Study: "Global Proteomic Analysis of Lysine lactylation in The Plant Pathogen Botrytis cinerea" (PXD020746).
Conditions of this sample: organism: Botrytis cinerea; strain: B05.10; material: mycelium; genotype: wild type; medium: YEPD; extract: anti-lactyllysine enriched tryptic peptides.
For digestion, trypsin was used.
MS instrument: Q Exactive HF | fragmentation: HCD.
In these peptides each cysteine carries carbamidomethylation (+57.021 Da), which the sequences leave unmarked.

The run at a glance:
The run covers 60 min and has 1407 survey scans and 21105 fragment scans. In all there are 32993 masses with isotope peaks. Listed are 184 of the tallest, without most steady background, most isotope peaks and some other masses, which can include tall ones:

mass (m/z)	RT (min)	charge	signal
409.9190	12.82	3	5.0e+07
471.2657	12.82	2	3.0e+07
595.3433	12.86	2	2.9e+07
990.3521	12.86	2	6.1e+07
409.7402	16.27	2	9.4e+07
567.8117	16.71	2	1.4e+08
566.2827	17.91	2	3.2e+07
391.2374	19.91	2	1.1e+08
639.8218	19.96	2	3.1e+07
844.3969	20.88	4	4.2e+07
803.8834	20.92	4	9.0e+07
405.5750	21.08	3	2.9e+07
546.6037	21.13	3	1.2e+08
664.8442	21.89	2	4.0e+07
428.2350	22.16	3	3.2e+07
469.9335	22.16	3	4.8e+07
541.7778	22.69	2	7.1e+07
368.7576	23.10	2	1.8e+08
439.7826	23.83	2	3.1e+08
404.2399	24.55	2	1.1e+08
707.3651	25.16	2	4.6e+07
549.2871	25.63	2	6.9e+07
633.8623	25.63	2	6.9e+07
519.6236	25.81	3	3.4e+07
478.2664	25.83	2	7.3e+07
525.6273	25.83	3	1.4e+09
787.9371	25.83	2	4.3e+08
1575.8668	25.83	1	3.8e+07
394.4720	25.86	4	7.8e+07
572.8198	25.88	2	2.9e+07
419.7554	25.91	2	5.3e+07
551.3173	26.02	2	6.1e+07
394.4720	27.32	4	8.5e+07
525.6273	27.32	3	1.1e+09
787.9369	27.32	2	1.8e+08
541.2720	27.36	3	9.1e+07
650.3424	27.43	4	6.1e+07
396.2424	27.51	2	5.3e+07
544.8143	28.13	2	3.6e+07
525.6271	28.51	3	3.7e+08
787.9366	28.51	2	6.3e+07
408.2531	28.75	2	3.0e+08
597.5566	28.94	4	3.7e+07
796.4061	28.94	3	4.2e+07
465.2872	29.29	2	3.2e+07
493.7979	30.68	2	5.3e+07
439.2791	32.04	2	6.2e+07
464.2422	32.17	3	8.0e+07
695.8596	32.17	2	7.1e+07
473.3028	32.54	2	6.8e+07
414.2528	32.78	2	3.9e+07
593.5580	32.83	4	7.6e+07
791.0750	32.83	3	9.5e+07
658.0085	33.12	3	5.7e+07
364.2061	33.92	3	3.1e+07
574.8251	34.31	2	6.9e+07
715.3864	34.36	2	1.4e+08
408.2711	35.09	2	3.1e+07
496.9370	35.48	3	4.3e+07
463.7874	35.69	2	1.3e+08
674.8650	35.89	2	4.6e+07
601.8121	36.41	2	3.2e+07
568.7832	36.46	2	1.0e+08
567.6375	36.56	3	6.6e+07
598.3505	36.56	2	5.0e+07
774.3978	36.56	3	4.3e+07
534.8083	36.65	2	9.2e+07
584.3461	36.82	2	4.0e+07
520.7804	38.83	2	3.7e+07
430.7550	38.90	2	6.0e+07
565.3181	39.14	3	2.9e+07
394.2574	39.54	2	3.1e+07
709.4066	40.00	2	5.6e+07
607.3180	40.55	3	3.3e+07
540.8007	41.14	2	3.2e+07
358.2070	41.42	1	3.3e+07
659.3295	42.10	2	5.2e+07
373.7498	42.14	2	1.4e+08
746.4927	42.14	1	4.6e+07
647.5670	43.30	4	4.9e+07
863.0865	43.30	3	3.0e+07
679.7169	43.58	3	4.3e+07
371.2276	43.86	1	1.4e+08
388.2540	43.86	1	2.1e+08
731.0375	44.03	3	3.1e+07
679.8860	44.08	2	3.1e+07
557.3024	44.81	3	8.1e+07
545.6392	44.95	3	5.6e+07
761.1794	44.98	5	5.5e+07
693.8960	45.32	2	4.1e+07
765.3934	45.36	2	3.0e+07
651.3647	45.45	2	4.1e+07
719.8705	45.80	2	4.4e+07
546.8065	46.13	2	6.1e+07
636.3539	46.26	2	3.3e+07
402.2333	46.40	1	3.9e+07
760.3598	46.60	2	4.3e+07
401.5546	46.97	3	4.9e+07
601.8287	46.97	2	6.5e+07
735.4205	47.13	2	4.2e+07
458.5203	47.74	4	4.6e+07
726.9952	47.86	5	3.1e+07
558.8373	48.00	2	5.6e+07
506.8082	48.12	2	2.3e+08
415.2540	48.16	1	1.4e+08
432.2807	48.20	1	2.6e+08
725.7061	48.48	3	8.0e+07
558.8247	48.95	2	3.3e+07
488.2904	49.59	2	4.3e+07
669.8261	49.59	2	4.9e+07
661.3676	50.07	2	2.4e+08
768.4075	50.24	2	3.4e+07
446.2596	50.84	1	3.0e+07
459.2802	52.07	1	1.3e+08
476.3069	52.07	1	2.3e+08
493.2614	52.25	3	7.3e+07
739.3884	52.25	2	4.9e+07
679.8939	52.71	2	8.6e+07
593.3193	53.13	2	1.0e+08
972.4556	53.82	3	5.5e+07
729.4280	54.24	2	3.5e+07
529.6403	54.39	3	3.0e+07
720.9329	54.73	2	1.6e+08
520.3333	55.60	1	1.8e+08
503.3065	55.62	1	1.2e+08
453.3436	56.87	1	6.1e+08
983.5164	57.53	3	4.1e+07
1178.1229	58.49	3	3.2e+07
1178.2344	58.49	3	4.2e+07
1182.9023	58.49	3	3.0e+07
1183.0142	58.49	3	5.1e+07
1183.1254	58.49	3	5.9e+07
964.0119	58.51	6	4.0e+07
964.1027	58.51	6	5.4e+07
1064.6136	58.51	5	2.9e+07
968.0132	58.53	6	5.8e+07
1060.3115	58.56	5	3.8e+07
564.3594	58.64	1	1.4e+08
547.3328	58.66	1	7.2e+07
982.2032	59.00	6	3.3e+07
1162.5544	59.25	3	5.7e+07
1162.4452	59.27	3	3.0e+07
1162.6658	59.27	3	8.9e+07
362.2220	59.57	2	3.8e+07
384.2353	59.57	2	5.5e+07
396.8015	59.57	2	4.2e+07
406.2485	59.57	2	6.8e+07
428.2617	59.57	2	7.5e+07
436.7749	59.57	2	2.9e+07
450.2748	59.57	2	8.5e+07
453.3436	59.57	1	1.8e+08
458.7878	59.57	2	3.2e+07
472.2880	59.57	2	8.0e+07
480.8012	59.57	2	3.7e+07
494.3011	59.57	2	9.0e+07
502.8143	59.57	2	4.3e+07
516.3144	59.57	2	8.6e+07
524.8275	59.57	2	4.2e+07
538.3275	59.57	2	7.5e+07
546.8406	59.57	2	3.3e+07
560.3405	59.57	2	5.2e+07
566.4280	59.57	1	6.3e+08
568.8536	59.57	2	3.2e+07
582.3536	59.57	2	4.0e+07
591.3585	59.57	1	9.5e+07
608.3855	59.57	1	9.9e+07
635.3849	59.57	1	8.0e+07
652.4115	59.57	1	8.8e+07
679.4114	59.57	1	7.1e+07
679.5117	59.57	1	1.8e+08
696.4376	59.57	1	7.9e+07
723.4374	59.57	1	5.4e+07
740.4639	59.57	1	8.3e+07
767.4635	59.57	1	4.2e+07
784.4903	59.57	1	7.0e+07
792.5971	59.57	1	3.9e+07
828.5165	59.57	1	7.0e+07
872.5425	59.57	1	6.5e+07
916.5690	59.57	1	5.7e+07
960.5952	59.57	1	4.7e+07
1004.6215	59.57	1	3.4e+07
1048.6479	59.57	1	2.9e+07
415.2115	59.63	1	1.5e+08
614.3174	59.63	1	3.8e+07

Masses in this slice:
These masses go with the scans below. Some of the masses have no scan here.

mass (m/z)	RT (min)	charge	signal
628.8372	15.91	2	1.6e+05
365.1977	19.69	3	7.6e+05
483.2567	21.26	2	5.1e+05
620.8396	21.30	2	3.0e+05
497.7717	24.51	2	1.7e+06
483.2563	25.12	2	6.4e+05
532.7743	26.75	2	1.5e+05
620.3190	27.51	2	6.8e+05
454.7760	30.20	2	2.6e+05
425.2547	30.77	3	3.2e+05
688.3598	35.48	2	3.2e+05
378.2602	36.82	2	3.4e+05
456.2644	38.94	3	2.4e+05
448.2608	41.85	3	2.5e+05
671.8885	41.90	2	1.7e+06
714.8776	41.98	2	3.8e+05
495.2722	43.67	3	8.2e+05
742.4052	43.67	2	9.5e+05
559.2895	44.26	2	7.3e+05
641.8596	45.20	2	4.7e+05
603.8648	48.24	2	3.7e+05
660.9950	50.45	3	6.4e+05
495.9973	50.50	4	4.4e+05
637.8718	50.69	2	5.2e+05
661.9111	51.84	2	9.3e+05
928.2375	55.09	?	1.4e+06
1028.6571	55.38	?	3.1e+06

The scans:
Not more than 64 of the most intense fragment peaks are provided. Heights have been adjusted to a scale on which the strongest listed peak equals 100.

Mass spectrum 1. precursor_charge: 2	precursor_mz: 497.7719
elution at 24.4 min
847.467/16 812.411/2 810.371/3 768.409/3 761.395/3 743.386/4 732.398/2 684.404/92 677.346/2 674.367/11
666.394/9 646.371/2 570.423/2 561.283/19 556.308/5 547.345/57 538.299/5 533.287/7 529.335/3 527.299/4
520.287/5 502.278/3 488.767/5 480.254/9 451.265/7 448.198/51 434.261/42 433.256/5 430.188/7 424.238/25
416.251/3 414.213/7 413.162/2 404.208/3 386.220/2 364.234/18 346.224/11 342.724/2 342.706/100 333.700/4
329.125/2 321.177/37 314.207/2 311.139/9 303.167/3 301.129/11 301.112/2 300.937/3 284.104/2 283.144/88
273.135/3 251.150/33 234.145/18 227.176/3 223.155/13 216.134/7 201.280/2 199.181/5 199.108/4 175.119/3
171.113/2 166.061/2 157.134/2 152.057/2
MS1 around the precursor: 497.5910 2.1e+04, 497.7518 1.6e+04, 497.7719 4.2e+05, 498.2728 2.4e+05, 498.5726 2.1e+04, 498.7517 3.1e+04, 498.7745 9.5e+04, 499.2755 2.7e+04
Annotated peaks: 234.145 [y(2) +SK], 321.177 [y(3) +S], 434.261 [y(4) +I], 547.345 [y(5) +L], 684.404 [y(6) +H], 342.706 [y(6)++], 847.467 [y(7) +Y], 424.238 [y(7)++], 311.139 [b(2) +FY], 448.198 [b(3) +H], 561.283 [b(4) +L], 674.367 [b(5) +I], 761.395 [b(6) +S], 216.134 [y(2)-H2O], 303.167 [y(3)-H2O], 416.251 [y(4)-H2O], 529.335 [y(5)-H2O], 666.394 [y(6)-H2O], 333.700 [y(6)-H2O++], 430.188 [b(3)-H2O], 743.386 [b(6)-H2O], 283.144 [a(2)], 533.287 [a(4)], 646.371 [a(5)], 488.767 [parent-H2O++], 199.181 [int LI-CO], 223.155 [int HL-CO], 227.176 [int LI], 251.150 [int HL], 273.135 [int YH-CO], 301.129 [int YH], 314.207 [int LIS], 364.234 [int HLI], 414.213 [int YHL], 451.265 [int HLIS], 527.299 [int YHLI]
Best candidate: FYHLISSK [firm, 99%]

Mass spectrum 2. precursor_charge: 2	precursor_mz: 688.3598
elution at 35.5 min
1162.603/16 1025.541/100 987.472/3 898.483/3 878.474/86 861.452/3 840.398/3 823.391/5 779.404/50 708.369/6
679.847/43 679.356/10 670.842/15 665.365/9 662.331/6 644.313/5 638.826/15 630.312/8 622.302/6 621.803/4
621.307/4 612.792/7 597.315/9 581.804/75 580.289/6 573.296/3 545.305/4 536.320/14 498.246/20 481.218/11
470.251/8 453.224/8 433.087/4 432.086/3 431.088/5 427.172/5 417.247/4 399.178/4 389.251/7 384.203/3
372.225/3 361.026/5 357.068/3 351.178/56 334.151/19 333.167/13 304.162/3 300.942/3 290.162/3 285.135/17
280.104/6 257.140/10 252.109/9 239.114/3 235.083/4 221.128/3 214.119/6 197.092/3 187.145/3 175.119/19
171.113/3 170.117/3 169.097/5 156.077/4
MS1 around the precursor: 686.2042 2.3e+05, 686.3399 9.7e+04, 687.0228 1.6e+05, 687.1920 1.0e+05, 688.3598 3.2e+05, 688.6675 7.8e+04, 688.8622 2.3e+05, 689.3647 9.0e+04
Annotated peaks: 175.119 [y(1) +R], 389.251 [y(2) +K[+86.0368]], 536.320 [y(3) +F], 665.365 [y(4) +E], 779.404 [y(5) +N], 878.474 [y(6) +V], 1025.541 [y(7) +F], 1162.603 [y(8) +H], 581.804 [y(8)++], 638.826 [y(9)++ +N], 214.119 [b(2) +VN], 351.178 [b(3) +H], 498.246 [b(4) +F], 597.315 [b(5) +V], 840.398 [b(7) +NE], 987.472 [b(8) +F], 372.225 [y(2)-NH3], 861.452 [y(6)-NH3], 573.296 [y(8)-NH3++], 630.312 [y(9)-NH3++], 197.092 [b(2)-NH3], 333.167 [b(3)-H2O], 334.151 [b(3)-NH3], 481.218 [b(4)-NH3], 580.289 [b(5)-NH3], 470.251 [a(4)], 679.356 [parent-H2O++], 679.847 [parent-NH3++], 252.109 [int NH], 257.140 [int HF-CO], 285.135 [int HF], 384.203 [int HFV], 399.178 [int NHF]
Best candidate: VNHFVNEFK[+86.0368]R [good, 90%]

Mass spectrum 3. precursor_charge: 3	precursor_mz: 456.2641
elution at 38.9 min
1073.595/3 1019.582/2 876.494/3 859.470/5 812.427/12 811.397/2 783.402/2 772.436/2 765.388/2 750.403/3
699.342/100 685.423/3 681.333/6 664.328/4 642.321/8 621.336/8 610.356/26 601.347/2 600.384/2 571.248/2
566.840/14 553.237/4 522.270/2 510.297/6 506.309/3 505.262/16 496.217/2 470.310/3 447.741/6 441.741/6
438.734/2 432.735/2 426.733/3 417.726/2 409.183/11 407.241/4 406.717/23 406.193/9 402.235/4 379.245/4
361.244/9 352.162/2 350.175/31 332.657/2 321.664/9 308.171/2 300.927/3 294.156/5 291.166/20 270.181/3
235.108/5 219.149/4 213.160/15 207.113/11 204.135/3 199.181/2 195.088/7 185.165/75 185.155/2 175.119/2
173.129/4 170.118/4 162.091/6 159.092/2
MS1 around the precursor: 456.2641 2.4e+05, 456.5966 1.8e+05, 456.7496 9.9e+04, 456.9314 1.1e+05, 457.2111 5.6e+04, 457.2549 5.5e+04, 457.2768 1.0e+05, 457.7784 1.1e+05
Annotated peaks: 361.244 [y(2) +K[+86.0368]K], 750.403 [y(5) +PYE], 1019.582 [y(7) +LR], 510.297 [y(7)++], 566.840 [y(8)++ +L], 610.356 [y(9)++ +S], 407.241 [y(9)+++], 235.108 [b(2) +FS], 601.347 [y(9)-H2O++], 207.113 [a(2)]
Best candidate: FSLLRPYEK[+86.0368]K [fair, 75%]; else FSLLRPYEKK[+86.0368] [speculative, 15%]
Positional isomers that this scan does not fully resolve.

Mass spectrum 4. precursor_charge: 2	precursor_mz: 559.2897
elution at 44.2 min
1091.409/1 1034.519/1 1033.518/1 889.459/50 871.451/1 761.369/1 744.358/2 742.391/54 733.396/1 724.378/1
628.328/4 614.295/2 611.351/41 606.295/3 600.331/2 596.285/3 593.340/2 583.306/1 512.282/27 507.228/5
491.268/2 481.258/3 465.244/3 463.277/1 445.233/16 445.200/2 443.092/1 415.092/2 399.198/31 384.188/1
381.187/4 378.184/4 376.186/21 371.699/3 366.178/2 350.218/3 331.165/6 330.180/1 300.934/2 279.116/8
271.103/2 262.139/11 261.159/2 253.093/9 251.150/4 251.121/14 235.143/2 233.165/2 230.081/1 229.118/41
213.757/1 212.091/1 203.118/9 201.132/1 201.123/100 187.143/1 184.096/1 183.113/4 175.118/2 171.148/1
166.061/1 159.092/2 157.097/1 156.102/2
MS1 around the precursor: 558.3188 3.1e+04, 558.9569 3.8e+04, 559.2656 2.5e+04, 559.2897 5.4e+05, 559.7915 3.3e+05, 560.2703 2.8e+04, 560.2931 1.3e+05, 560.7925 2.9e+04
Annotated peaks: 262.139 [y(2) +DK], 399.198 [y(3) +H], 512.282 [y(4) +I], 611.351 [y(5) +V], 742.391 [y(6) +M], 371.699 [y(6)++], 889.459 [y(7) +F], 445.233 [y(7)++], 229.118 [b(2) +DL], 376.186 [b(3) +F], 507.228 [b(4) +M], 606.295 [b(5) +V], 381.187 [y(3)-H2O], 593.340 [y(5)-H2O], 724.378 [y(6)-H2O], 871.451 [y(7)-H2O], 201.123 [a(2)], 233.165 [int LF-CO], 251.121 [int FM-CO], 251.150 [int IH], 253.093 [int HD], 261.159 [int LF], 279.116 [int FM], 350.218 [int VIH], 366.178 [int IHD], 378.184 [int FMV], 465.244 [int VIHD], 481.258 [int MVIH], 491.268 [int LFMV]
Best candidate: DLFMVIHDK [firm, 99%]

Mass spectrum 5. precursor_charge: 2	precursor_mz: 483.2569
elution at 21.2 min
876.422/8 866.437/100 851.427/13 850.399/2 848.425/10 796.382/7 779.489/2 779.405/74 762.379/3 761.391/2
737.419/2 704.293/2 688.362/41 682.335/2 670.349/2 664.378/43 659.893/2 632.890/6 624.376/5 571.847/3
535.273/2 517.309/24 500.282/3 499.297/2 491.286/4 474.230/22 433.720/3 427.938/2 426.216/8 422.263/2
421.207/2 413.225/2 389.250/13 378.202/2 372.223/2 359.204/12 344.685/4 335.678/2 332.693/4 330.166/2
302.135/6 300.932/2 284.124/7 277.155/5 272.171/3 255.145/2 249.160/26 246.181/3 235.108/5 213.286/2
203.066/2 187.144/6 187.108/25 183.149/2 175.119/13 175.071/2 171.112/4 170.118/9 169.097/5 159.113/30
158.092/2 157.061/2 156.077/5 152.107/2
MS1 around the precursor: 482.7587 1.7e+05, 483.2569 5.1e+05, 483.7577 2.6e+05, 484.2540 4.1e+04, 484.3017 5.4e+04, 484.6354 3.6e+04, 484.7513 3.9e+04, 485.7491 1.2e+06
Annotated peaks: 175.119 [y(1) +R], 389.250 [y(2) +K[+86.0368]], 517.309 [y(3) +Q], 664.378 [y(4) +F], 332.693 [y(4)++], 779.405 [y(5) +D], 866.437 [y(6) +S], 433.720 [y(6)++], 187.108 [b(2) +VS], 302.135 [b(3) +D], 158.092 [y(1)-NH3], 372.223 [y(2)-NH3], 499.297 [y(3)-H2O], 500.282 [y(3)-NH3], 761.391 [y(5)-H2O], 762.379 [y(5)-NH3], 848.425 [y(6)-H2O], 169.097 [b(2)-H2O], 284.124 [b(3)-H2O], 159.113 [a(2)], 175.071 [int SD-CO], 203.066 [int SD]
Best candidate: VSDFQK[+86.0368]R [good, 90%]

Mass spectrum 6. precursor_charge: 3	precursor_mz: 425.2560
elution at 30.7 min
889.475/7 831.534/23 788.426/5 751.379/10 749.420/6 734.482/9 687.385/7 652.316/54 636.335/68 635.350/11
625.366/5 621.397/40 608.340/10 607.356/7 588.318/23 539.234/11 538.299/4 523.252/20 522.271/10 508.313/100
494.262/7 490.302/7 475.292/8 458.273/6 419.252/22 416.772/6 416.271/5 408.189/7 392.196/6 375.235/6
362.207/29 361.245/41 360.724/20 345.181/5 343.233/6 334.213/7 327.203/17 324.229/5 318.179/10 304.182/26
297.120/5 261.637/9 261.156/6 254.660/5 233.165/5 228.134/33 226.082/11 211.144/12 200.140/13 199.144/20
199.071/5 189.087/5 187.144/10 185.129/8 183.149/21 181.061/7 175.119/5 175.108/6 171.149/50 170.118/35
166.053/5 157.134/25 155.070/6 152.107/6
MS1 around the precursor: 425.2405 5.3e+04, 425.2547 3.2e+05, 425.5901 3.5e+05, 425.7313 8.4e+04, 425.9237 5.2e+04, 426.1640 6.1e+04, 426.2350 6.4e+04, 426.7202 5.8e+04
Annotated peaks: 361.245 [y(2) +K[+86.0368]K], 508.313 [y(3) +F], 254.660 [y(3)++], 621.397 [y(4) +I], 734.482 [y(5) +L], 831.534 [y(6) +P], 416.271 [y(6)++], 343.233 [y(2)-H2O], 490.302 [y(3)-H2O], 226.082 [b(2)-H2O], 297.120 [b(3)-H2O], 522.271 [b(5)-H2O], 523.252 [b(5)-NH3], 261.637 [b(5)-H2O++], 635.350 [b(6)-H2O], 636.335 [b(6)-NH3], 318.179 [b(6)-H2O++], 749.420 [b(7)-NH3], 419.252 [parent-H2O+++], 183.149 [int PL-CO], 200.140 [int AK], 211.144 [int PL], 324.229 [int PLI], 334.213 [int FK[+86.0368]-CO], 362.207 [int FK[+86.0368]], 475.292 [int IFK[+86.0368]]
Best candidate: QDAKPLIFK[+86.0368]K [good, 85%]; else QDAKPLIFKK[+86.0368] [speculative, 5%]
Positional isomers that this scan does not fully resolve.

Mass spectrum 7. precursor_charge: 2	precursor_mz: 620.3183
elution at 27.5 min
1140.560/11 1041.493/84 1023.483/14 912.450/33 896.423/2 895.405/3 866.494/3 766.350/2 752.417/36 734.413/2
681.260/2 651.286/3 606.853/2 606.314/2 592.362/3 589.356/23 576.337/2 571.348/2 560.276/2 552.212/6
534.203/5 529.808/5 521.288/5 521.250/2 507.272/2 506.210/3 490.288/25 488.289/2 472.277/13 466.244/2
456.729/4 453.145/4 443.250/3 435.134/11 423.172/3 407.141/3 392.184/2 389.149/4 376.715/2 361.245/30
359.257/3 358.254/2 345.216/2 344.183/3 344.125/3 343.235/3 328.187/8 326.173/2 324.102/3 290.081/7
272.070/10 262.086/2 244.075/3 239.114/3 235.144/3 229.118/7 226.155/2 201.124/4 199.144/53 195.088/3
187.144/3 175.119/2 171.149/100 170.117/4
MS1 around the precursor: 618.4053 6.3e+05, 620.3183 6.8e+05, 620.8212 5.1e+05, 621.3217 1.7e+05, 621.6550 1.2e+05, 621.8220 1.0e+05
Annotated peaks: 361.245 [y(2) +K[+86.0368]K], 490.288 [y(3) +E], 589.356 [y(4) +V], 752.417 [y(5) +Y], 376.715 [y(5)++], 912.450 [y(6) +C], 456.729 [y(6)++], 1041.493 [y(7) +E], 521.250 [y(7)++], 1140.560 [y(8) +V], 199.144 [b(2) +VV], 328.187 [b(3) +E], 651.286 [b(5) +CY], 343.235 [y(2)-H2O], 472.277 [y(3)-H2O], 571.348 [y(4)-H2O], 734.413 [y(5)-H2O], 1023.483 [y(7)-H2O], 171.149 [a(2)], 201.124 [int VE-CO], 229.118 [int VE], 262.086 [int EC-CO], 272.070 [int EC-H2O], 290.081 [int EC], 324.102 [int CY], 326.173 [int EK[+86.0368]-H2O], 344.183 [int EK[+86.0368]], 389.149 [int VEC], 392.184 [int YVE], 423.172 [int CYV], 435.134 [int ECY-H2O], 443.250 [int VEK[+86.0368]], 453.145 [int ECY], 552.212 [int VECY], 606.314 [int YVEK[+86.0368]]
Best candidate: VVECYVEK[+86.0368]K [good, 85%]

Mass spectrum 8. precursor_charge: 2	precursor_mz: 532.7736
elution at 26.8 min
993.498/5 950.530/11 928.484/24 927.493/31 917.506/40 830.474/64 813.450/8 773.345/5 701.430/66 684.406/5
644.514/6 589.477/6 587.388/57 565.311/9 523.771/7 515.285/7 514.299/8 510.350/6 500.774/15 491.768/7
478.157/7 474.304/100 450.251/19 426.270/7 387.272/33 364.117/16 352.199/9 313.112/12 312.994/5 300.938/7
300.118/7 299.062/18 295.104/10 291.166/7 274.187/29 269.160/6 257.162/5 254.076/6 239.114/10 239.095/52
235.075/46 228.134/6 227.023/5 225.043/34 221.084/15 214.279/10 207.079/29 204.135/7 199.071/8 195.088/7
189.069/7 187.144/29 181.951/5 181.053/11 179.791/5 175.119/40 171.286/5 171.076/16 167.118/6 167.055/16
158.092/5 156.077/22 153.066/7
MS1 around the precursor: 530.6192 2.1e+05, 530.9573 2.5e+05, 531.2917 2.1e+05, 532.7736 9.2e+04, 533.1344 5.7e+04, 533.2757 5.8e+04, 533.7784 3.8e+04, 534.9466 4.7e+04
Annotated peaks: 175.119 [y(1) +R], 274.187 [y(2) +V], 387.272 [y(3) +I], 474.304 [y(4) +S], 587.388 [y(5) +L], 701.430 [y(6) +N], 830.474 [y(7) +E], 917.506 [y(8) +S], 235.075 [b(2) +M[+15.9949]S], 364.117 [b(3) +E], 478.157 [b(4) +N], 158.092 [y(1)-NH3], 257.162 [y(2)-NH3], 684.406 [y(6)-NH3], 813.450 [y(7)-NH3], 450.251 [y(8)-H2O++], 171.076 [b(2)-CH4SO], 300.118 [b(3)-CH4SO], 773.345 [b(7)-H2O], 207.079 [a(2)], 500.774 [parent-CH4SO++], 523.771 [parent-H2O++], 228.134 [int NL]
Best candidate: M[+15.9949]SENLSIVR [firm, 99%]

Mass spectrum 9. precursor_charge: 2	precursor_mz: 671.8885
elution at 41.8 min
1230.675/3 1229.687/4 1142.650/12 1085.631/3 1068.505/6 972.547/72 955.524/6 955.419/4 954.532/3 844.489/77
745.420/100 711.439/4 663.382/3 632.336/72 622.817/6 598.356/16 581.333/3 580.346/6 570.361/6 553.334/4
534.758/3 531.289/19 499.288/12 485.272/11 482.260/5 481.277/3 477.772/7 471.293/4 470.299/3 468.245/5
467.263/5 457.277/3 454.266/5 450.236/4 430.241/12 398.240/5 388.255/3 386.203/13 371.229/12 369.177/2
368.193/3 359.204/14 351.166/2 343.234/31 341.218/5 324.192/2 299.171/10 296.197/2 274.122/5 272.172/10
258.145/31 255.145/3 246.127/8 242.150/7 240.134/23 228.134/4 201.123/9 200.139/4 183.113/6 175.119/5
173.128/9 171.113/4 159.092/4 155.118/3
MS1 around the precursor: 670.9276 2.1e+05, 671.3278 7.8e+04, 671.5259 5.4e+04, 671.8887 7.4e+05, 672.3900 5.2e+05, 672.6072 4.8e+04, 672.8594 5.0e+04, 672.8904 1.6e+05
Annotated peaks: 175.119 [y(1) +R], 272.172 [y(2) +P], 359.204 [y(3) +S], 430.241 [y(4) +A], 531.289 [y(5) +T], 632.336 [y(6) +T], 745.420 [y(7) +I], 844.489 [y(8) +V], 972.547 [y(9) +Q], 1085.631 [y(10) +L], 1142.650 [y(11) +G], 1229.687 [y(12) +S], 201.123 [b(2) +LS], 258.145 [b(3) +G], 371.229 [b(4) +L], 499.288 [b(5) +Q], 598.356 [b(6) +V], 711.439 [b(7) +I], 255.145 [y(2)-NH3], 954.532 [y(9)-H2O], 955.524 [y(9)-NH3], 477.772 [y(9)-H2O++], 183.113 [b(2)-H2O], 240.134 [b(3)-H2O], 481.277 [b(5)-H2O], 482.260 [b(5)-NH3], 580.346 [b(6)-H2O], 581.333 [b(6)-NH3], 173.128 [a(2)], 343.234 [a(4)], 471.293 [a(5)], 570.361 [a(6)], 171.113 [int GL], 200.139 [int QV-CO], 228.134 [int QV], 242.150 [int LQ], 299.171 [int GLQ], 341.218 [int LQV], 386.203 [int SGLQ], 398.240 [int GLQV]
Best candidate: LSGLQVITTASPR [firm, 99%]

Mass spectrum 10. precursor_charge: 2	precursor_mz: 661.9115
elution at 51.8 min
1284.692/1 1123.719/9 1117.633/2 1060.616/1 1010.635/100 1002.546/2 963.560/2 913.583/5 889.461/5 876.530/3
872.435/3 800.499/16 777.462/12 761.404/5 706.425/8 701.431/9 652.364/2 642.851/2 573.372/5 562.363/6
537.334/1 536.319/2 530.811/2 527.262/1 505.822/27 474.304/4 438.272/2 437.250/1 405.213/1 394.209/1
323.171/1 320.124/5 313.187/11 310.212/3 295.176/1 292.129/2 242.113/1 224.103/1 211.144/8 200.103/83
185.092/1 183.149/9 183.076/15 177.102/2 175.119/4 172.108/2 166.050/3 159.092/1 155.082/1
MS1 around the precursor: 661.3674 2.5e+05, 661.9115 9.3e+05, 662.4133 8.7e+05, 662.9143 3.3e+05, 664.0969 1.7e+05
Annotated peaks: 175.119 [y(1) +R], 474.304 [y(4) +SVL], 573.372 [y(5) +V], 701.431 [y(6) +Q], 800.499 [y(7) +V], 913.583 [y(8) +I], 1010.635 [y(9) +P], 505.822 [y(9)++], 1123.719 [y(10) +I], 562.363 [y(10)++], 200.103 [b(2) +AQ], 313.187 [b(3) +I], 183.076 [b(2)-NH3], 295.176 [b(3)-H2O], 172.108 [a(2)], 183.149 [int IP-CO], 211.144 [int IP], 310.212 [int PIV], 438.272 [int PIVQ]
Best candidate: AQIPIVQVSVLR [firm, 99%]
Further peaks fit a co-eluting peptide: GFGPSVAGIVVYR/2 at m/z 661.37, with 437.250 [y(3)], 536.319 [y(4)], 706.425 [y(6)], 777.462 [y(7)], 876.530 [y(8)], 963.560 [y(9)], 1060.616 [y(10)], 1117.633 [y(11)]

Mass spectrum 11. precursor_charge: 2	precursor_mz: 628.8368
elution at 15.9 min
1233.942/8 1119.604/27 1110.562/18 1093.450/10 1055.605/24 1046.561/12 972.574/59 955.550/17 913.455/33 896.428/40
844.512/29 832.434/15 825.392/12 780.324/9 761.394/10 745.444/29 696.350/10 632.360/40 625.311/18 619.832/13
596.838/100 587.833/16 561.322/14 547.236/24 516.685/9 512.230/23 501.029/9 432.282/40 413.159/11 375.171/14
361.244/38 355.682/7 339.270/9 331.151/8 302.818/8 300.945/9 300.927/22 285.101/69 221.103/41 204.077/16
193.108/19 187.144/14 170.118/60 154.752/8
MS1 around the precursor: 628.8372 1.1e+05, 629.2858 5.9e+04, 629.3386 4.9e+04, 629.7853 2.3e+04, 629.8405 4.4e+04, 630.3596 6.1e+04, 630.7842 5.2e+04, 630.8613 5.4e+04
Annotated peaks: 361.244 [y(2) +K[+86.0368]K], 432.282 [y(3) +A], 561.322 [y(4) +E], 632.360 [y(5) +A], 745.444 [y(6) +I], 844.512 [y(7) +V], 972.574 [y(8) +Q], 1119.604 [y(9) +M[+15.9949]], 285.101 [b(2) +HM[+15.9949]], 413.159 [b(3) +Q], 512.230 [b(4) +V], 625.311 [b(5) +I], 696.350 [b(6) +A], 825.392 [b(7) +E], 896.428 [b(8) +A], 1110.562 [b(9) +K[+86.0368]], 955.550 [y(8)-NH3], 1055.605 [y(9)-CH4SO], 221.103 [b(2)-CH4SO], 761.394 [b(7)-CH4SO], 832.434 [b(8)-CH4SO], 1046.561 [b(9)-CH4SO], 596.838 [parent-CH4SO++], 619.832 [parent-H2O++], 375.171 [int M[+15.9949]QV]
Best candidate: HM[+15.9949]QVIAEAK[+86.0368]K [fair, 80%]; else HM[+15.9949]QVIAEAKK[+86.0368] [speculative, 10%]
Positional isomers that this scan does not fully resolve.

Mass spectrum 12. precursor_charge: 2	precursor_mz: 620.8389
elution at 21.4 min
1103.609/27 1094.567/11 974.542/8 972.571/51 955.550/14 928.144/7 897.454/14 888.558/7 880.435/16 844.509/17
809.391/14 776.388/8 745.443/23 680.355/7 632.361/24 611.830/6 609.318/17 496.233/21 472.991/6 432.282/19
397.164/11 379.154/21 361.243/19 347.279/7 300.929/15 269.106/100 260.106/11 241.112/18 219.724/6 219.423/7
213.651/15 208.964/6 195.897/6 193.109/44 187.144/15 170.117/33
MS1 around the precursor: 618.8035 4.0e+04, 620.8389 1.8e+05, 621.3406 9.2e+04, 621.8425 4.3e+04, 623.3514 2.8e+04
Annotated peaks: 361.243 [y(2) +K[+86.0368]K], 432.282 [y(3) +A], 632.361 [y(5) +AE], 745.443 [y(6) +I], 844.509 [y(7) +V], 972.571 [y(8) +Q], 1103.609 [y(9) +M], 269.106 [b(2) +HM], 397.164 [b(3) +Q], 496.233 [b(4) +V], 609.318 [b(5) +I], 680.355 [b(6) +A], 809.391 [b(7) +E], 880.435 [b(8) +A], 1094.567 [b(9) +K[+86.0368]], 955.550 [y(8)-NH3], 379.154 [b(3)-H2O], 241.112 [a(2)], 611.830 [parent-H2O++], 260.106 [int MQ]
Best candidate: HMQVIAEAK[+86.0368]K [good, 90%]

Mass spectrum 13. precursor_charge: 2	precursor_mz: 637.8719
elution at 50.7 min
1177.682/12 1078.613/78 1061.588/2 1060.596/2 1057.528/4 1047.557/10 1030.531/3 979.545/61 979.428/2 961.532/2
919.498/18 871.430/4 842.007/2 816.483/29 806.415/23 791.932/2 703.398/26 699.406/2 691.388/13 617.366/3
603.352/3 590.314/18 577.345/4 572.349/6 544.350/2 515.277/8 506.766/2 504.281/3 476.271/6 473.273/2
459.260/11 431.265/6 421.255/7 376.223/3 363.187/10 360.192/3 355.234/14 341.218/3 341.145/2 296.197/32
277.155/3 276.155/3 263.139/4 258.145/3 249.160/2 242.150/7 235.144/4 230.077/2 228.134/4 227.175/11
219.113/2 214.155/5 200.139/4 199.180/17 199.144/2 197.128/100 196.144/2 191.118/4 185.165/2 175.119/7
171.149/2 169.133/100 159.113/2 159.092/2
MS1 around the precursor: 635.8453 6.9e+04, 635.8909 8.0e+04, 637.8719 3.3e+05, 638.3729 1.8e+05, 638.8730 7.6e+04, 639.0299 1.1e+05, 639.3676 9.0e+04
Annotated peaks: 276.155 [y(2) +EK], 363.187 [y(3) +S], 476.271 [y(4) +L], 590.314 [y(5) +N], 703.398 [y(6) +I], 816.483 [y(7) +L], 979.545 [y(8) +Y], 1078.613 [y(9) +V], 1177.682 [y(10) +V], 197.128 [b(2) +PV], 296.197 [b(3) +V], 459.260 [b(4) +Y], 572.349 [b(5) +L], 258.145 [y(2)-H2O], 961.532 [y(8)-H2O], 1060.596 [y(9)-H2O], 1061.588 [y(9)-NH3], 169.133 [a(2)], 431.265 [a(4)], 544.350 [a(5)], 171.149 [int VV-CO], 199.144 [int VV], 199.180 [int LI-CO], 200.139 [int IN-CO], 227.175 [int LI], 228.134 [int IN], 235.144 [int VY-CO], 249.160 [int YL-CO], 263.139 [int VY], 277.155 [int YL], 341.218 [int LIN], 376.223 [int VYL], 504.281 [int YLIN]
Best candidate: PVVYLINLSEK [firm, 99%]

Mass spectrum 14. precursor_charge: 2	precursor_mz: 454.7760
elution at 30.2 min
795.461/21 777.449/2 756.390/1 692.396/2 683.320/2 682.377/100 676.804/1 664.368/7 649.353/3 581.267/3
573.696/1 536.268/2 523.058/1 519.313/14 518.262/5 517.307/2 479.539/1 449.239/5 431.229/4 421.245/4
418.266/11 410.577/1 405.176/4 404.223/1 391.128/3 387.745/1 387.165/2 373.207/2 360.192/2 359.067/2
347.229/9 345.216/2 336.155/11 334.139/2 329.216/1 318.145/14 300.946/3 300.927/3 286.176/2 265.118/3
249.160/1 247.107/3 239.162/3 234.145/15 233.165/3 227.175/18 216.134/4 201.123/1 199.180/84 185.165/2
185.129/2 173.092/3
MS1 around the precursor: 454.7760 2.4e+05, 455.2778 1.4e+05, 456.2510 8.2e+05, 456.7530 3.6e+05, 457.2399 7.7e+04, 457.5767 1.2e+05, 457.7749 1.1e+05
Annotated peaks: 234.145 [y(2) +SK], 347.229 [y(3) +L], 418.266 [y(4) +A], 519.313 [y(5) +T], 682.377 [y(6) +Y], 795.461 [y(7) +I], 227.175 [b(2) +II], 216.134 [y(2)-H2O], 329.216 [y(3)-H2O], 201.123 [y(4)-NH3++], 664.368 [y(6)-H2O], 777.449 [y(7)-H2O], 199.180 [a(2)], 173.092 [int TA], 185.129 [int AL], 247.107 [int YT-H2O], 265.118 [int YT], 286.176 [int TAL], 318.145 [int YTA-H2O], 336.155 [int YTA], 373.207 [int TALS], 449.239 [int IYTA]
Best candidate: IIYTALSK [firm, 98%]

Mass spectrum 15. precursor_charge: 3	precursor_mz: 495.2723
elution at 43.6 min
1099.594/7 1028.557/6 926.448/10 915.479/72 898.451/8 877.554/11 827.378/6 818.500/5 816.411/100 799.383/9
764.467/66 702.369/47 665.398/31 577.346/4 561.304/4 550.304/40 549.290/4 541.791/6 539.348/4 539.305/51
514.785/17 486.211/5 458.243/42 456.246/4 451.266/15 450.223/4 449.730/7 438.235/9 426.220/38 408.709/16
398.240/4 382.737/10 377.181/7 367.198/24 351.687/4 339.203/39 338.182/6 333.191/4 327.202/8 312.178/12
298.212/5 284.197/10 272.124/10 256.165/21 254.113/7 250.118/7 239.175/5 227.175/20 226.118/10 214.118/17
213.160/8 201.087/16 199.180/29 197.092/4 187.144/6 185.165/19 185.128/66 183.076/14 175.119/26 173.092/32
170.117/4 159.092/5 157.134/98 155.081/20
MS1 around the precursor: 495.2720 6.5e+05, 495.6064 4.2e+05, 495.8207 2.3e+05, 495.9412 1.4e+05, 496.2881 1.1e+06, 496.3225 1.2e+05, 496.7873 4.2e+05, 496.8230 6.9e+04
Annotated peaks: 175.119 [y(1) +R], 312.178 [y(2) +H], 426.220 [y(3) +N], 539.305 [y(4) +I], 702.369 [y(5) +Y], 351.687 [y(5)++], 816.411 [y(6) +N], 408.709 [y(6)++], 915.479 [y(7) +V], 458.243 [y(7)++], 1028.557 [y(8) +I], 514.785 [y(8)++], 1099.594 [y(9) +A], 550.304 [y(9)++], 201.087 [b(2) +EA], 272.124 [b(3) +A], 456.246 [b(5) +IA], 799.383 [y(6)-NH3], 898.451 [y(7)-NH3], 449.730 [y(7)-NH3++], 541.791 [y(9)-NH3++], 183.076 [b(2)-H2O], 254.113 [b(3)-H2O], 367.198 [b(4)-H2O], 438.235 [b(5)-H2O], 173.092 [a(2)], 157.134 [int AI-CO], 185.128 [int AI], 185.165 [int IV-CO], 213.160 [int IV], 214.118 [int VN], 256.165 [int AAI], 284.197 [int AIV], 298.212 [int IAI], 327.202 [int IVN], 377.181 [int VNY], 398.240 [int AIVN]
Best candidate: EAAIAIVNYINHR [firm, 99%]

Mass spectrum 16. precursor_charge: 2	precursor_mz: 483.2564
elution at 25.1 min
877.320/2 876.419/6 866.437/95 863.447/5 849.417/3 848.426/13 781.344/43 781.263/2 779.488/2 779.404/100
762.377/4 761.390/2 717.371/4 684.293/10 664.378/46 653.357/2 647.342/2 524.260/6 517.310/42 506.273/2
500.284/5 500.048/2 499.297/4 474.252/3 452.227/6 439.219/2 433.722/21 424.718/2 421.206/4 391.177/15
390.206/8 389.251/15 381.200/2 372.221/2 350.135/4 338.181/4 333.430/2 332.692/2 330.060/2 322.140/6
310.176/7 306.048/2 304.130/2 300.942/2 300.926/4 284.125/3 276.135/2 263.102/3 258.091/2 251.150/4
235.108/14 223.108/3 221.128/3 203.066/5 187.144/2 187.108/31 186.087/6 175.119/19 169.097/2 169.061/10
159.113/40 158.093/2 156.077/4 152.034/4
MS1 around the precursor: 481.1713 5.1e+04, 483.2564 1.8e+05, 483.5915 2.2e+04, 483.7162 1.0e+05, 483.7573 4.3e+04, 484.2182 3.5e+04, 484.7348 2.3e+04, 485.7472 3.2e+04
Same precursor as scan 5, but 4 min later. Shared peaks include that scan's y(1), y(2), y(3), y(4), y(4)++, y(5), y(6) and y(6)++.
Annotated peaks: 175.119 [y(1) +R], 389.251 [y(2) +K[+86.0368]], 517.310 [y(3) +Q], 664.378 [y(4) +F], 332.692 [y(4)++], 779.404 [y(5) +D], 390.206 [y(5)++], 866.437 [y(6) +S], 433.722 [y(6)++], 187.108 [b(2) +VS], 158.093 [y(1)-NH3], 372.221 [y(2)-NH3], 499.297 [y(3)-H2O], 500.284 [y(3)-NH3], 761.390 [y(5)-H2O], 762.377 [y(5)-NH3], 381.200 [y(5)-H2O++], 848.426 [y(6)-H2O], 849.417 [y(6)-NH3], 424.718 [y(6)-H2O++], 169.097 [b(2)-H2O], 284.125 [b(3)-H2O], 159.113 [a(2)], 474.252 [parent-H2O++], 203.066 [int SD], 235.108 [int DF-CO], 263.102 [int DF], 276.135 [int FQ], 350.135 [int SDF]
Best candidate: VSDFQK[+86.0368]R [good, 90%]

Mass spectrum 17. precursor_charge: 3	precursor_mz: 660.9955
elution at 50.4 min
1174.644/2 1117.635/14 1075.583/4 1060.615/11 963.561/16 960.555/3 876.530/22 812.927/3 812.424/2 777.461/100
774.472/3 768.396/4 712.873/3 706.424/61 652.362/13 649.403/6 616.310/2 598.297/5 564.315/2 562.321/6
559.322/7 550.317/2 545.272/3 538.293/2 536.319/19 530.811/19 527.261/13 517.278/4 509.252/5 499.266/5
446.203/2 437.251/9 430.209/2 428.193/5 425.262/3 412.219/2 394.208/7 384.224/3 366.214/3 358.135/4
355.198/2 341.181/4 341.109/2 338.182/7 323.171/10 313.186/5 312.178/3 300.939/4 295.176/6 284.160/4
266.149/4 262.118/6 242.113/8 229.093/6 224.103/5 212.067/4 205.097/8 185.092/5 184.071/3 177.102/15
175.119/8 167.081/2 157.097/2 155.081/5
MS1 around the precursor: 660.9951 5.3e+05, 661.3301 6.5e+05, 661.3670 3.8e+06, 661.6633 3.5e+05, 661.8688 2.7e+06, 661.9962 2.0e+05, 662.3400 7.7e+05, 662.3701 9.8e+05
Annotated peaks: 175.119 [y(1) +R], 312.178 [y(2) +H], 425.262 [y(3) +L], 562.321 [y(4) +H], 774.472 [y(6) +LV], 960.555 [y(7) +W], 1075.583 [y(8) +D], 538.293 [y(8)++], 1174.644 [y(9) +V], 712.873 [y(11)++ +SY], 812.424 [y(13)++ +AQ], 229.093 [b(2) +NN], 358.135 [b(3) +E], 768.396 [y(12)-NH3++], 212.067 [b(2)-NH3], 341.109 [b(3)-NH3], 812.927 [y(13)++ isotope]
Best candidate: NNEAQSYVDWLVHLHR [good, 90%]
Further peaks fit a co-eluting peptide: GFGPSVAGIVVYR/2 at m/z 661.37, with 205.097 [b(2)], 262.118 [b(3)], 338.182 [y(2)], 437.251 [y(3)], 446.203 [b(5)], 536.319 [y(4)], 545.272 [b(6)], 616.310 [b(7)], 649.403 [y(5)], 706.424 [y(6)], 777.461 [y(7)], 876.530 [y(8)], 963.561 [y(9)], 1060.615 [y(10)], 1117.635 [y(11)]

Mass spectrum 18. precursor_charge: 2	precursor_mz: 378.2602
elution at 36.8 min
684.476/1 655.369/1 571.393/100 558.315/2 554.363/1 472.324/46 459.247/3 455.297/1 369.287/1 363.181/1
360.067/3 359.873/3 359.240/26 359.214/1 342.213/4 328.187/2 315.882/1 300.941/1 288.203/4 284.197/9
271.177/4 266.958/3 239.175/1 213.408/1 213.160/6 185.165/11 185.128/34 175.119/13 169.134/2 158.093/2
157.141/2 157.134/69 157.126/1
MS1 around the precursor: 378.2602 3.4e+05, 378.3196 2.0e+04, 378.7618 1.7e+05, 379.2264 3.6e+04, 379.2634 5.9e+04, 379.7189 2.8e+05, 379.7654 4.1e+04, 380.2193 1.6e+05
Annotated peaks: 175.119 [y(1) +R], 288.203 [y(2) +I], 359.240 [y(3) +A], 472.324 [y(4) +L], 571.393 [y(5) +V], 684.476 [y(6) +I], 185.128 [b(2) +AI], 284.197 [b(3) +V], 158.093 [y(1)-NH3], 271.177 [y(2)-NH3], 342.213 [y(3)-NH3], 455.297 [y(4)-NH3], 554.363 [y(5)-NH3], 157.134 [a(2)], 185.165 [int IV-CO], 213.160 [int IV]
Best candidate: AIVLAIR [good, 90%]

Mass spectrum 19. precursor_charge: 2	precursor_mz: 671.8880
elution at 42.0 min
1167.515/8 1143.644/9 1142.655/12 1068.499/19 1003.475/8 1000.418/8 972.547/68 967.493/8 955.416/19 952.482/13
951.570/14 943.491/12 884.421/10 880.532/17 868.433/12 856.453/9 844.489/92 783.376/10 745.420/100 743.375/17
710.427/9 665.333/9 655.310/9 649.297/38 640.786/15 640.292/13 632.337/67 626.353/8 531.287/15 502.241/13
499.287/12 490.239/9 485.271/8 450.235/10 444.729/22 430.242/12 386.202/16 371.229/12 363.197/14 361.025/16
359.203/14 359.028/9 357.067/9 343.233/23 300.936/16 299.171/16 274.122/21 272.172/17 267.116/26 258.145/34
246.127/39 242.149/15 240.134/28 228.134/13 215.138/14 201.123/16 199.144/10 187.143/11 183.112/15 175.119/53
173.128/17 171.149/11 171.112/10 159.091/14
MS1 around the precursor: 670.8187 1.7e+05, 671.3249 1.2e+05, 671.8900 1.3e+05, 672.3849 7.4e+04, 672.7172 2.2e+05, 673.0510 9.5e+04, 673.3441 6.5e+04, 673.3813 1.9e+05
The same precursor as scan 9 and at about the same time. The peaks in common include scan 9's y(3), y(4), y(5), y(6), y(7), y(8), y(9) and y(11).
Annotated peaks: 175.119 [y(1) +R], 272.172 [y(2) +P], 359.203 [y(3) +S], 430.242 [y(4) +A], 531.287 [y(5) +T], 632.337 [y(6) +T], 745.420 [y(7) +I], 844.489 [y(8) +V], 972.547 [y(9) +Q], 1142.655 [y(11) +GL], 201.123 [b(2) +LS], 258.145 [b(3) +G], 371.229 [b(4) +L], 499.287 [b(5) +Q], 183.112 [b(2)-H2O], 240.134 [b(3)-H2O], 173.128 [a(2)], 343.233 [a(4)], 171.112 [int GL], 187.143 [int IT-CO], 215.138 [int IT], 228.134 [int QV], 242.149 [int LQ], 299.171 [int GLQ], 386.202 [int SGLQ]
Best candidate: LSGLQVITTASPR [firm, 99%]

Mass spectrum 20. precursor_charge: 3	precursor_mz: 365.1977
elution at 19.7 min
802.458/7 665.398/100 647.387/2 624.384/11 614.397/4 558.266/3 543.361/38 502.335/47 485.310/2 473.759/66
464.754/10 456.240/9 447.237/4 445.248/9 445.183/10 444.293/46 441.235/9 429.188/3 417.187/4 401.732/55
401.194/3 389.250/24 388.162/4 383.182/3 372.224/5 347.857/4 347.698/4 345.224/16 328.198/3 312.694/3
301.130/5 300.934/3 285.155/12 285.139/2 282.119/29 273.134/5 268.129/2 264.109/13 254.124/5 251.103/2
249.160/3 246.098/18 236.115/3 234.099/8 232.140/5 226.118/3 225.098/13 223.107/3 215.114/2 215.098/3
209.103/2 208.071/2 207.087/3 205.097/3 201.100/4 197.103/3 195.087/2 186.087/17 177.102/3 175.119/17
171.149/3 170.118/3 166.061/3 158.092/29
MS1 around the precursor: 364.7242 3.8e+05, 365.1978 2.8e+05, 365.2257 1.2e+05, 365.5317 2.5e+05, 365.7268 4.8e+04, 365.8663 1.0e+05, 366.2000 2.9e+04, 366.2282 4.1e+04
Annotated peaks: 175.119 [y(1) +R], 389.250 [y(2) +K[+86.0368]], 502.335 [y(3) +I], 665.398 [y(4) +Y], 802.458 [y(5) +H], 401.732 [y(5)++], 445.248 [y(6)++ +S], 473.759 [y(7)++ +G], 205.097 [b(2) +FG], 429.188 [b(4) +SH], 215.098 [b(4)++], 158.092 [y(1)-NH3], 372.224 [y(2)-NH3], 485.310 [y(3)-NH3], 647.387 [y(4)-H2O], 464.754 [y(7)-H2O++], 177.102 [a(2)], 401.194 [a(4)], 197.103 [int SH-CO], 207.087 [int SH-H2O], 225.098 [int SH], 264.109 [int GSH-H2O], 273.134 [int HY-CO], 282.119 [int GSH], 301.130 [int HY], 388.162 [int SHY], 445.183 [int GSHY]
Best candidate: FGSHYIK[+86.0368]R [tentative, 45%]; else FGSHYLK[+86.0368]R [tentative, 45%]
Leucine and isoleucine cannot be told apart here.

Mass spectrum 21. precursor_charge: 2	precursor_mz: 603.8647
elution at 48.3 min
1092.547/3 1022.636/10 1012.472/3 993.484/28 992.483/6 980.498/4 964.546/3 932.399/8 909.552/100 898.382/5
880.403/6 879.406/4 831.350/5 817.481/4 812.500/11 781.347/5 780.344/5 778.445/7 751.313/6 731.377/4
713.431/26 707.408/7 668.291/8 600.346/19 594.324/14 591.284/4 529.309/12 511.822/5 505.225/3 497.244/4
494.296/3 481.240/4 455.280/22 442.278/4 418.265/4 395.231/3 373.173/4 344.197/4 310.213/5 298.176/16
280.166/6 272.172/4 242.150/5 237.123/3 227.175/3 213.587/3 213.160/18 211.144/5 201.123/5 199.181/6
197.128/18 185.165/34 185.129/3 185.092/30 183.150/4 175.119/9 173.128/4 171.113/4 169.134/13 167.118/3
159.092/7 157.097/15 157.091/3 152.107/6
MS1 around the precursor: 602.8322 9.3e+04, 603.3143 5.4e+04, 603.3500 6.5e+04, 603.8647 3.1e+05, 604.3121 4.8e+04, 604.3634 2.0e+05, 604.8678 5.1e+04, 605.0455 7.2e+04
Annotated peaks: 175.119 [y(1) +R], 272.172 [y(2) +P], 442.278 [y(4) +GL], 529.309 [y(5) +S], 600.346 [y(6) +A], 713.431 [y(7) +L], 812.500 [y(8) +V], 909.552 [y(9) +P], 455.280 [y(9)++], 1022.636 [y(10) +L], 511.822 [y(10)++], 185.092 [b(2) +SP], 298.176 [b(3) +L], 395.231 [b(4) +P], 494.296 [b(5) +V], 280.166 [b(3)-H2O], 157.097 [a(2)], 169.134 [int PV-CO], 171.113 [int GL], 183.150 [int PL-CO], 185.129 [int LA], 185.165 [int VL-CO], 197.128 [int PV], 211.144 [int PL], 213.160 [int VL], 310.213 [int LPV]
Best candidate: SPLPVLASGLPR [firm, 99%]

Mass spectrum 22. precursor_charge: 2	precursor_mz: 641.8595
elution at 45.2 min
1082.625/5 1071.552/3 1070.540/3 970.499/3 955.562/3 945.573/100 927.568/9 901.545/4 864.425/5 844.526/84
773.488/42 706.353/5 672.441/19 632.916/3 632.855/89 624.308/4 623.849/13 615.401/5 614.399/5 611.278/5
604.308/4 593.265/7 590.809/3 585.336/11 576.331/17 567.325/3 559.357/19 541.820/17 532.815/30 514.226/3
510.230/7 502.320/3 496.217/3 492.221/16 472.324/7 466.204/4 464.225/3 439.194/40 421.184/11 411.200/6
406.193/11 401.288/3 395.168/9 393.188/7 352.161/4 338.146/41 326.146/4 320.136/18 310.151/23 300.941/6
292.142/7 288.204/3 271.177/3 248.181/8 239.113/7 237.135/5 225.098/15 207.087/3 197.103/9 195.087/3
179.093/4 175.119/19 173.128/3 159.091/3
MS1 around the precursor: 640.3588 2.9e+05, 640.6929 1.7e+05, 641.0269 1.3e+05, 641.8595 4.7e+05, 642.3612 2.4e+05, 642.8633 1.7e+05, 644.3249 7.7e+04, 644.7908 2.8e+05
Annotated peaks: 175.119 [y(1) +R], 288.204 [y(2) +L], 401.288 [y(3) +L], 472.324 [y(4) +A], 559.357 [y(5) +S], 672.441 [y(6) +L], 773.488 [y(7) +T], 844.526 [y(8) +A], 945.573 [y(9) +T], 1082.625 [y(10) +H], 541.820 [y(10)++], 585.336 [y(11)++ +S], 338.146 [b(3) +[+42.0106]-ASH], 439.194 [b(4) +T], 510.230 [b(5) +A], 611.278 [b(6) +T], 271.177 [y(2)-NH3], 927.568 [y(9)-H2O], 532.815 [y(10)-H2O++], 576.331 [y(11)-H2O++], 320.136 [b(3)-H2O], 421.184 [b(4)-H2O], 492.221 [b(5)-H2O], 593.265 [b(6)-H2O], 706.353 [b(7)-H2O], 864.425 [b(9)-H2O], 310.151 [a(3)], 411.200 [a(4)], 632.855 [parent-H2O++], 197.103 [int SH-CO], 207.087 [int SH-H2O], 225.098 [int SH], 239.113 [int HT], 326.146 [int SHT]
Best candidate: [+42.0106]-ASHTATLSALLR [firm, 99%]

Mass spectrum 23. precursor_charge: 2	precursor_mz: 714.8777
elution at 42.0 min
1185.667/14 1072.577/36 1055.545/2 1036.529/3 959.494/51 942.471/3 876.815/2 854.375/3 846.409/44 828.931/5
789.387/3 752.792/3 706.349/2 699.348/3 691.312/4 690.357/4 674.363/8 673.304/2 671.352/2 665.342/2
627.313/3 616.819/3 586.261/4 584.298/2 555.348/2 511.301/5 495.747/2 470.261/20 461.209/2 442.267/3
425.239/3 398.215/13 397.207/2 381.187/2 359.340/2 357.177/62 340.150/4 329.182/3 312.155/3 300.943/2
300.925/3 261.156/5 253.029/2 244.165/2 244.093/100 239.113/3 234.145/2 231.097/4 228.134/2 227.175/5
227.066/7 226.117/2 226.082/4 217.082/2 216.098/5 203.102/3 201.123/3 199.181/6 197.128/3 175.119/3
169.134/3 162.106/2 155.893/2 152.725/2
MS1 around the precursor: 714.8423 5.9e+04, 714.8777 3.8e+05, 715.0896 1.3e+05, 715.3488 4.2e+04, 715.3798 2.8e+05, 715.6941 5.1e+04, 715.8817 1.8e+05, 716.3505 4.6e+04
Annotated peaks: 261.156 [y(2) +NK], 398.215 [y(3) +H], 511.301 [y(4) +L], 674.363 [y(5) +Y], 789.387 [y(6) +D], 846.409 [y(7) +G], 959.494 [y(8) +I], 1072.577 [y(9) +I], 1185.667 [y(10) +I], 244.093 [b(2) +DQ], 357.177 [b(3) +I], 470.261 [b(4) +I], 381.187 [y(3)-NH3], 942.471 [y(8)-NH3], 1055.545 [y(9)-NH3], 226.082 [b(2)-H2O], 227.066 [b(2)-NH3], 340.150 [b(3)-NH3], 216.098 [a(2)], 329.182 [a(3)], 442.267 [a(4)], 199.181 [int II-CO], 227.175 [int II]
Best candidate: DQIIIGDYLHNK [firm, 99%]

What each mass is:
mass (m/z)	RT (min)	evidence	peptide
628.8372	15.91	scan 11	HM[+15.9949]QVIAEAK[+86.0368]K (site uncertain)
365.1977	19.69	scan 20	FGSHYIK[+86.0368]R (I or L uncertain)
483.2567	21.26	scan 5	VSDFQK[+86.0368]R
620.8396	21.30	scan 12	HMQVIAEAK[+86.0368]K
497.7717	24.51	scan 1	FYHLISSK
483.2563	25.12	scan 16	VSDFQK[+86.0368]R
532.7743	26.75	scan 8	M[+15.9949]SENLSIVR
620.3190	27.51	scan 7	VVECYVEK[+86.0368]K
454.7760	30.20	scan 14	IIYTALSK
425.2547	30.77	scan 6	QDAKPLIFK[+86.0368]K (site uncertain)
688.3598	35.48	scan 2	VNHFVNEFK[+86.0368]R
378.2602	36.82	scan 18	AIVLAIR
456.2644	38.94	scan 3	FSLLRPYEK[+86.0368]K (site uncertain)
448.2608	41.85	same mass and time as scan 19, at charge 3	LSGLQVITTASPR
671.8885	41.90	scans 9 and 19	LSGLQVITTASPR
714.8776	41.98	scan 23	DQIIIGDYLHNK
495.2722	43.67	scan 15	EAAIAIVNYINHR
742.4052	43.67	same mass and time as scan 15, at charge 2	EAAIAIVNYINHR
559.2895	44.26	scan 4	DLFMVIHDK
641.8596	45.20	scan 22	[+42.0106]-ASHTATLSALLR
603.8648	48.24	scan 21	SPLPVLASGLPR
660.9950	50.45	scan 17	NNEAQSYVDWLVHLHR
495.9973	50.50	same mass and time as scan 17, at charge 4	NNEAQSYVDWLVHLHR
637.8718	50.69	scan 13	PVVYLINLSEK
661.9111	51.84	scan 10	AQIPIVQVSVLR
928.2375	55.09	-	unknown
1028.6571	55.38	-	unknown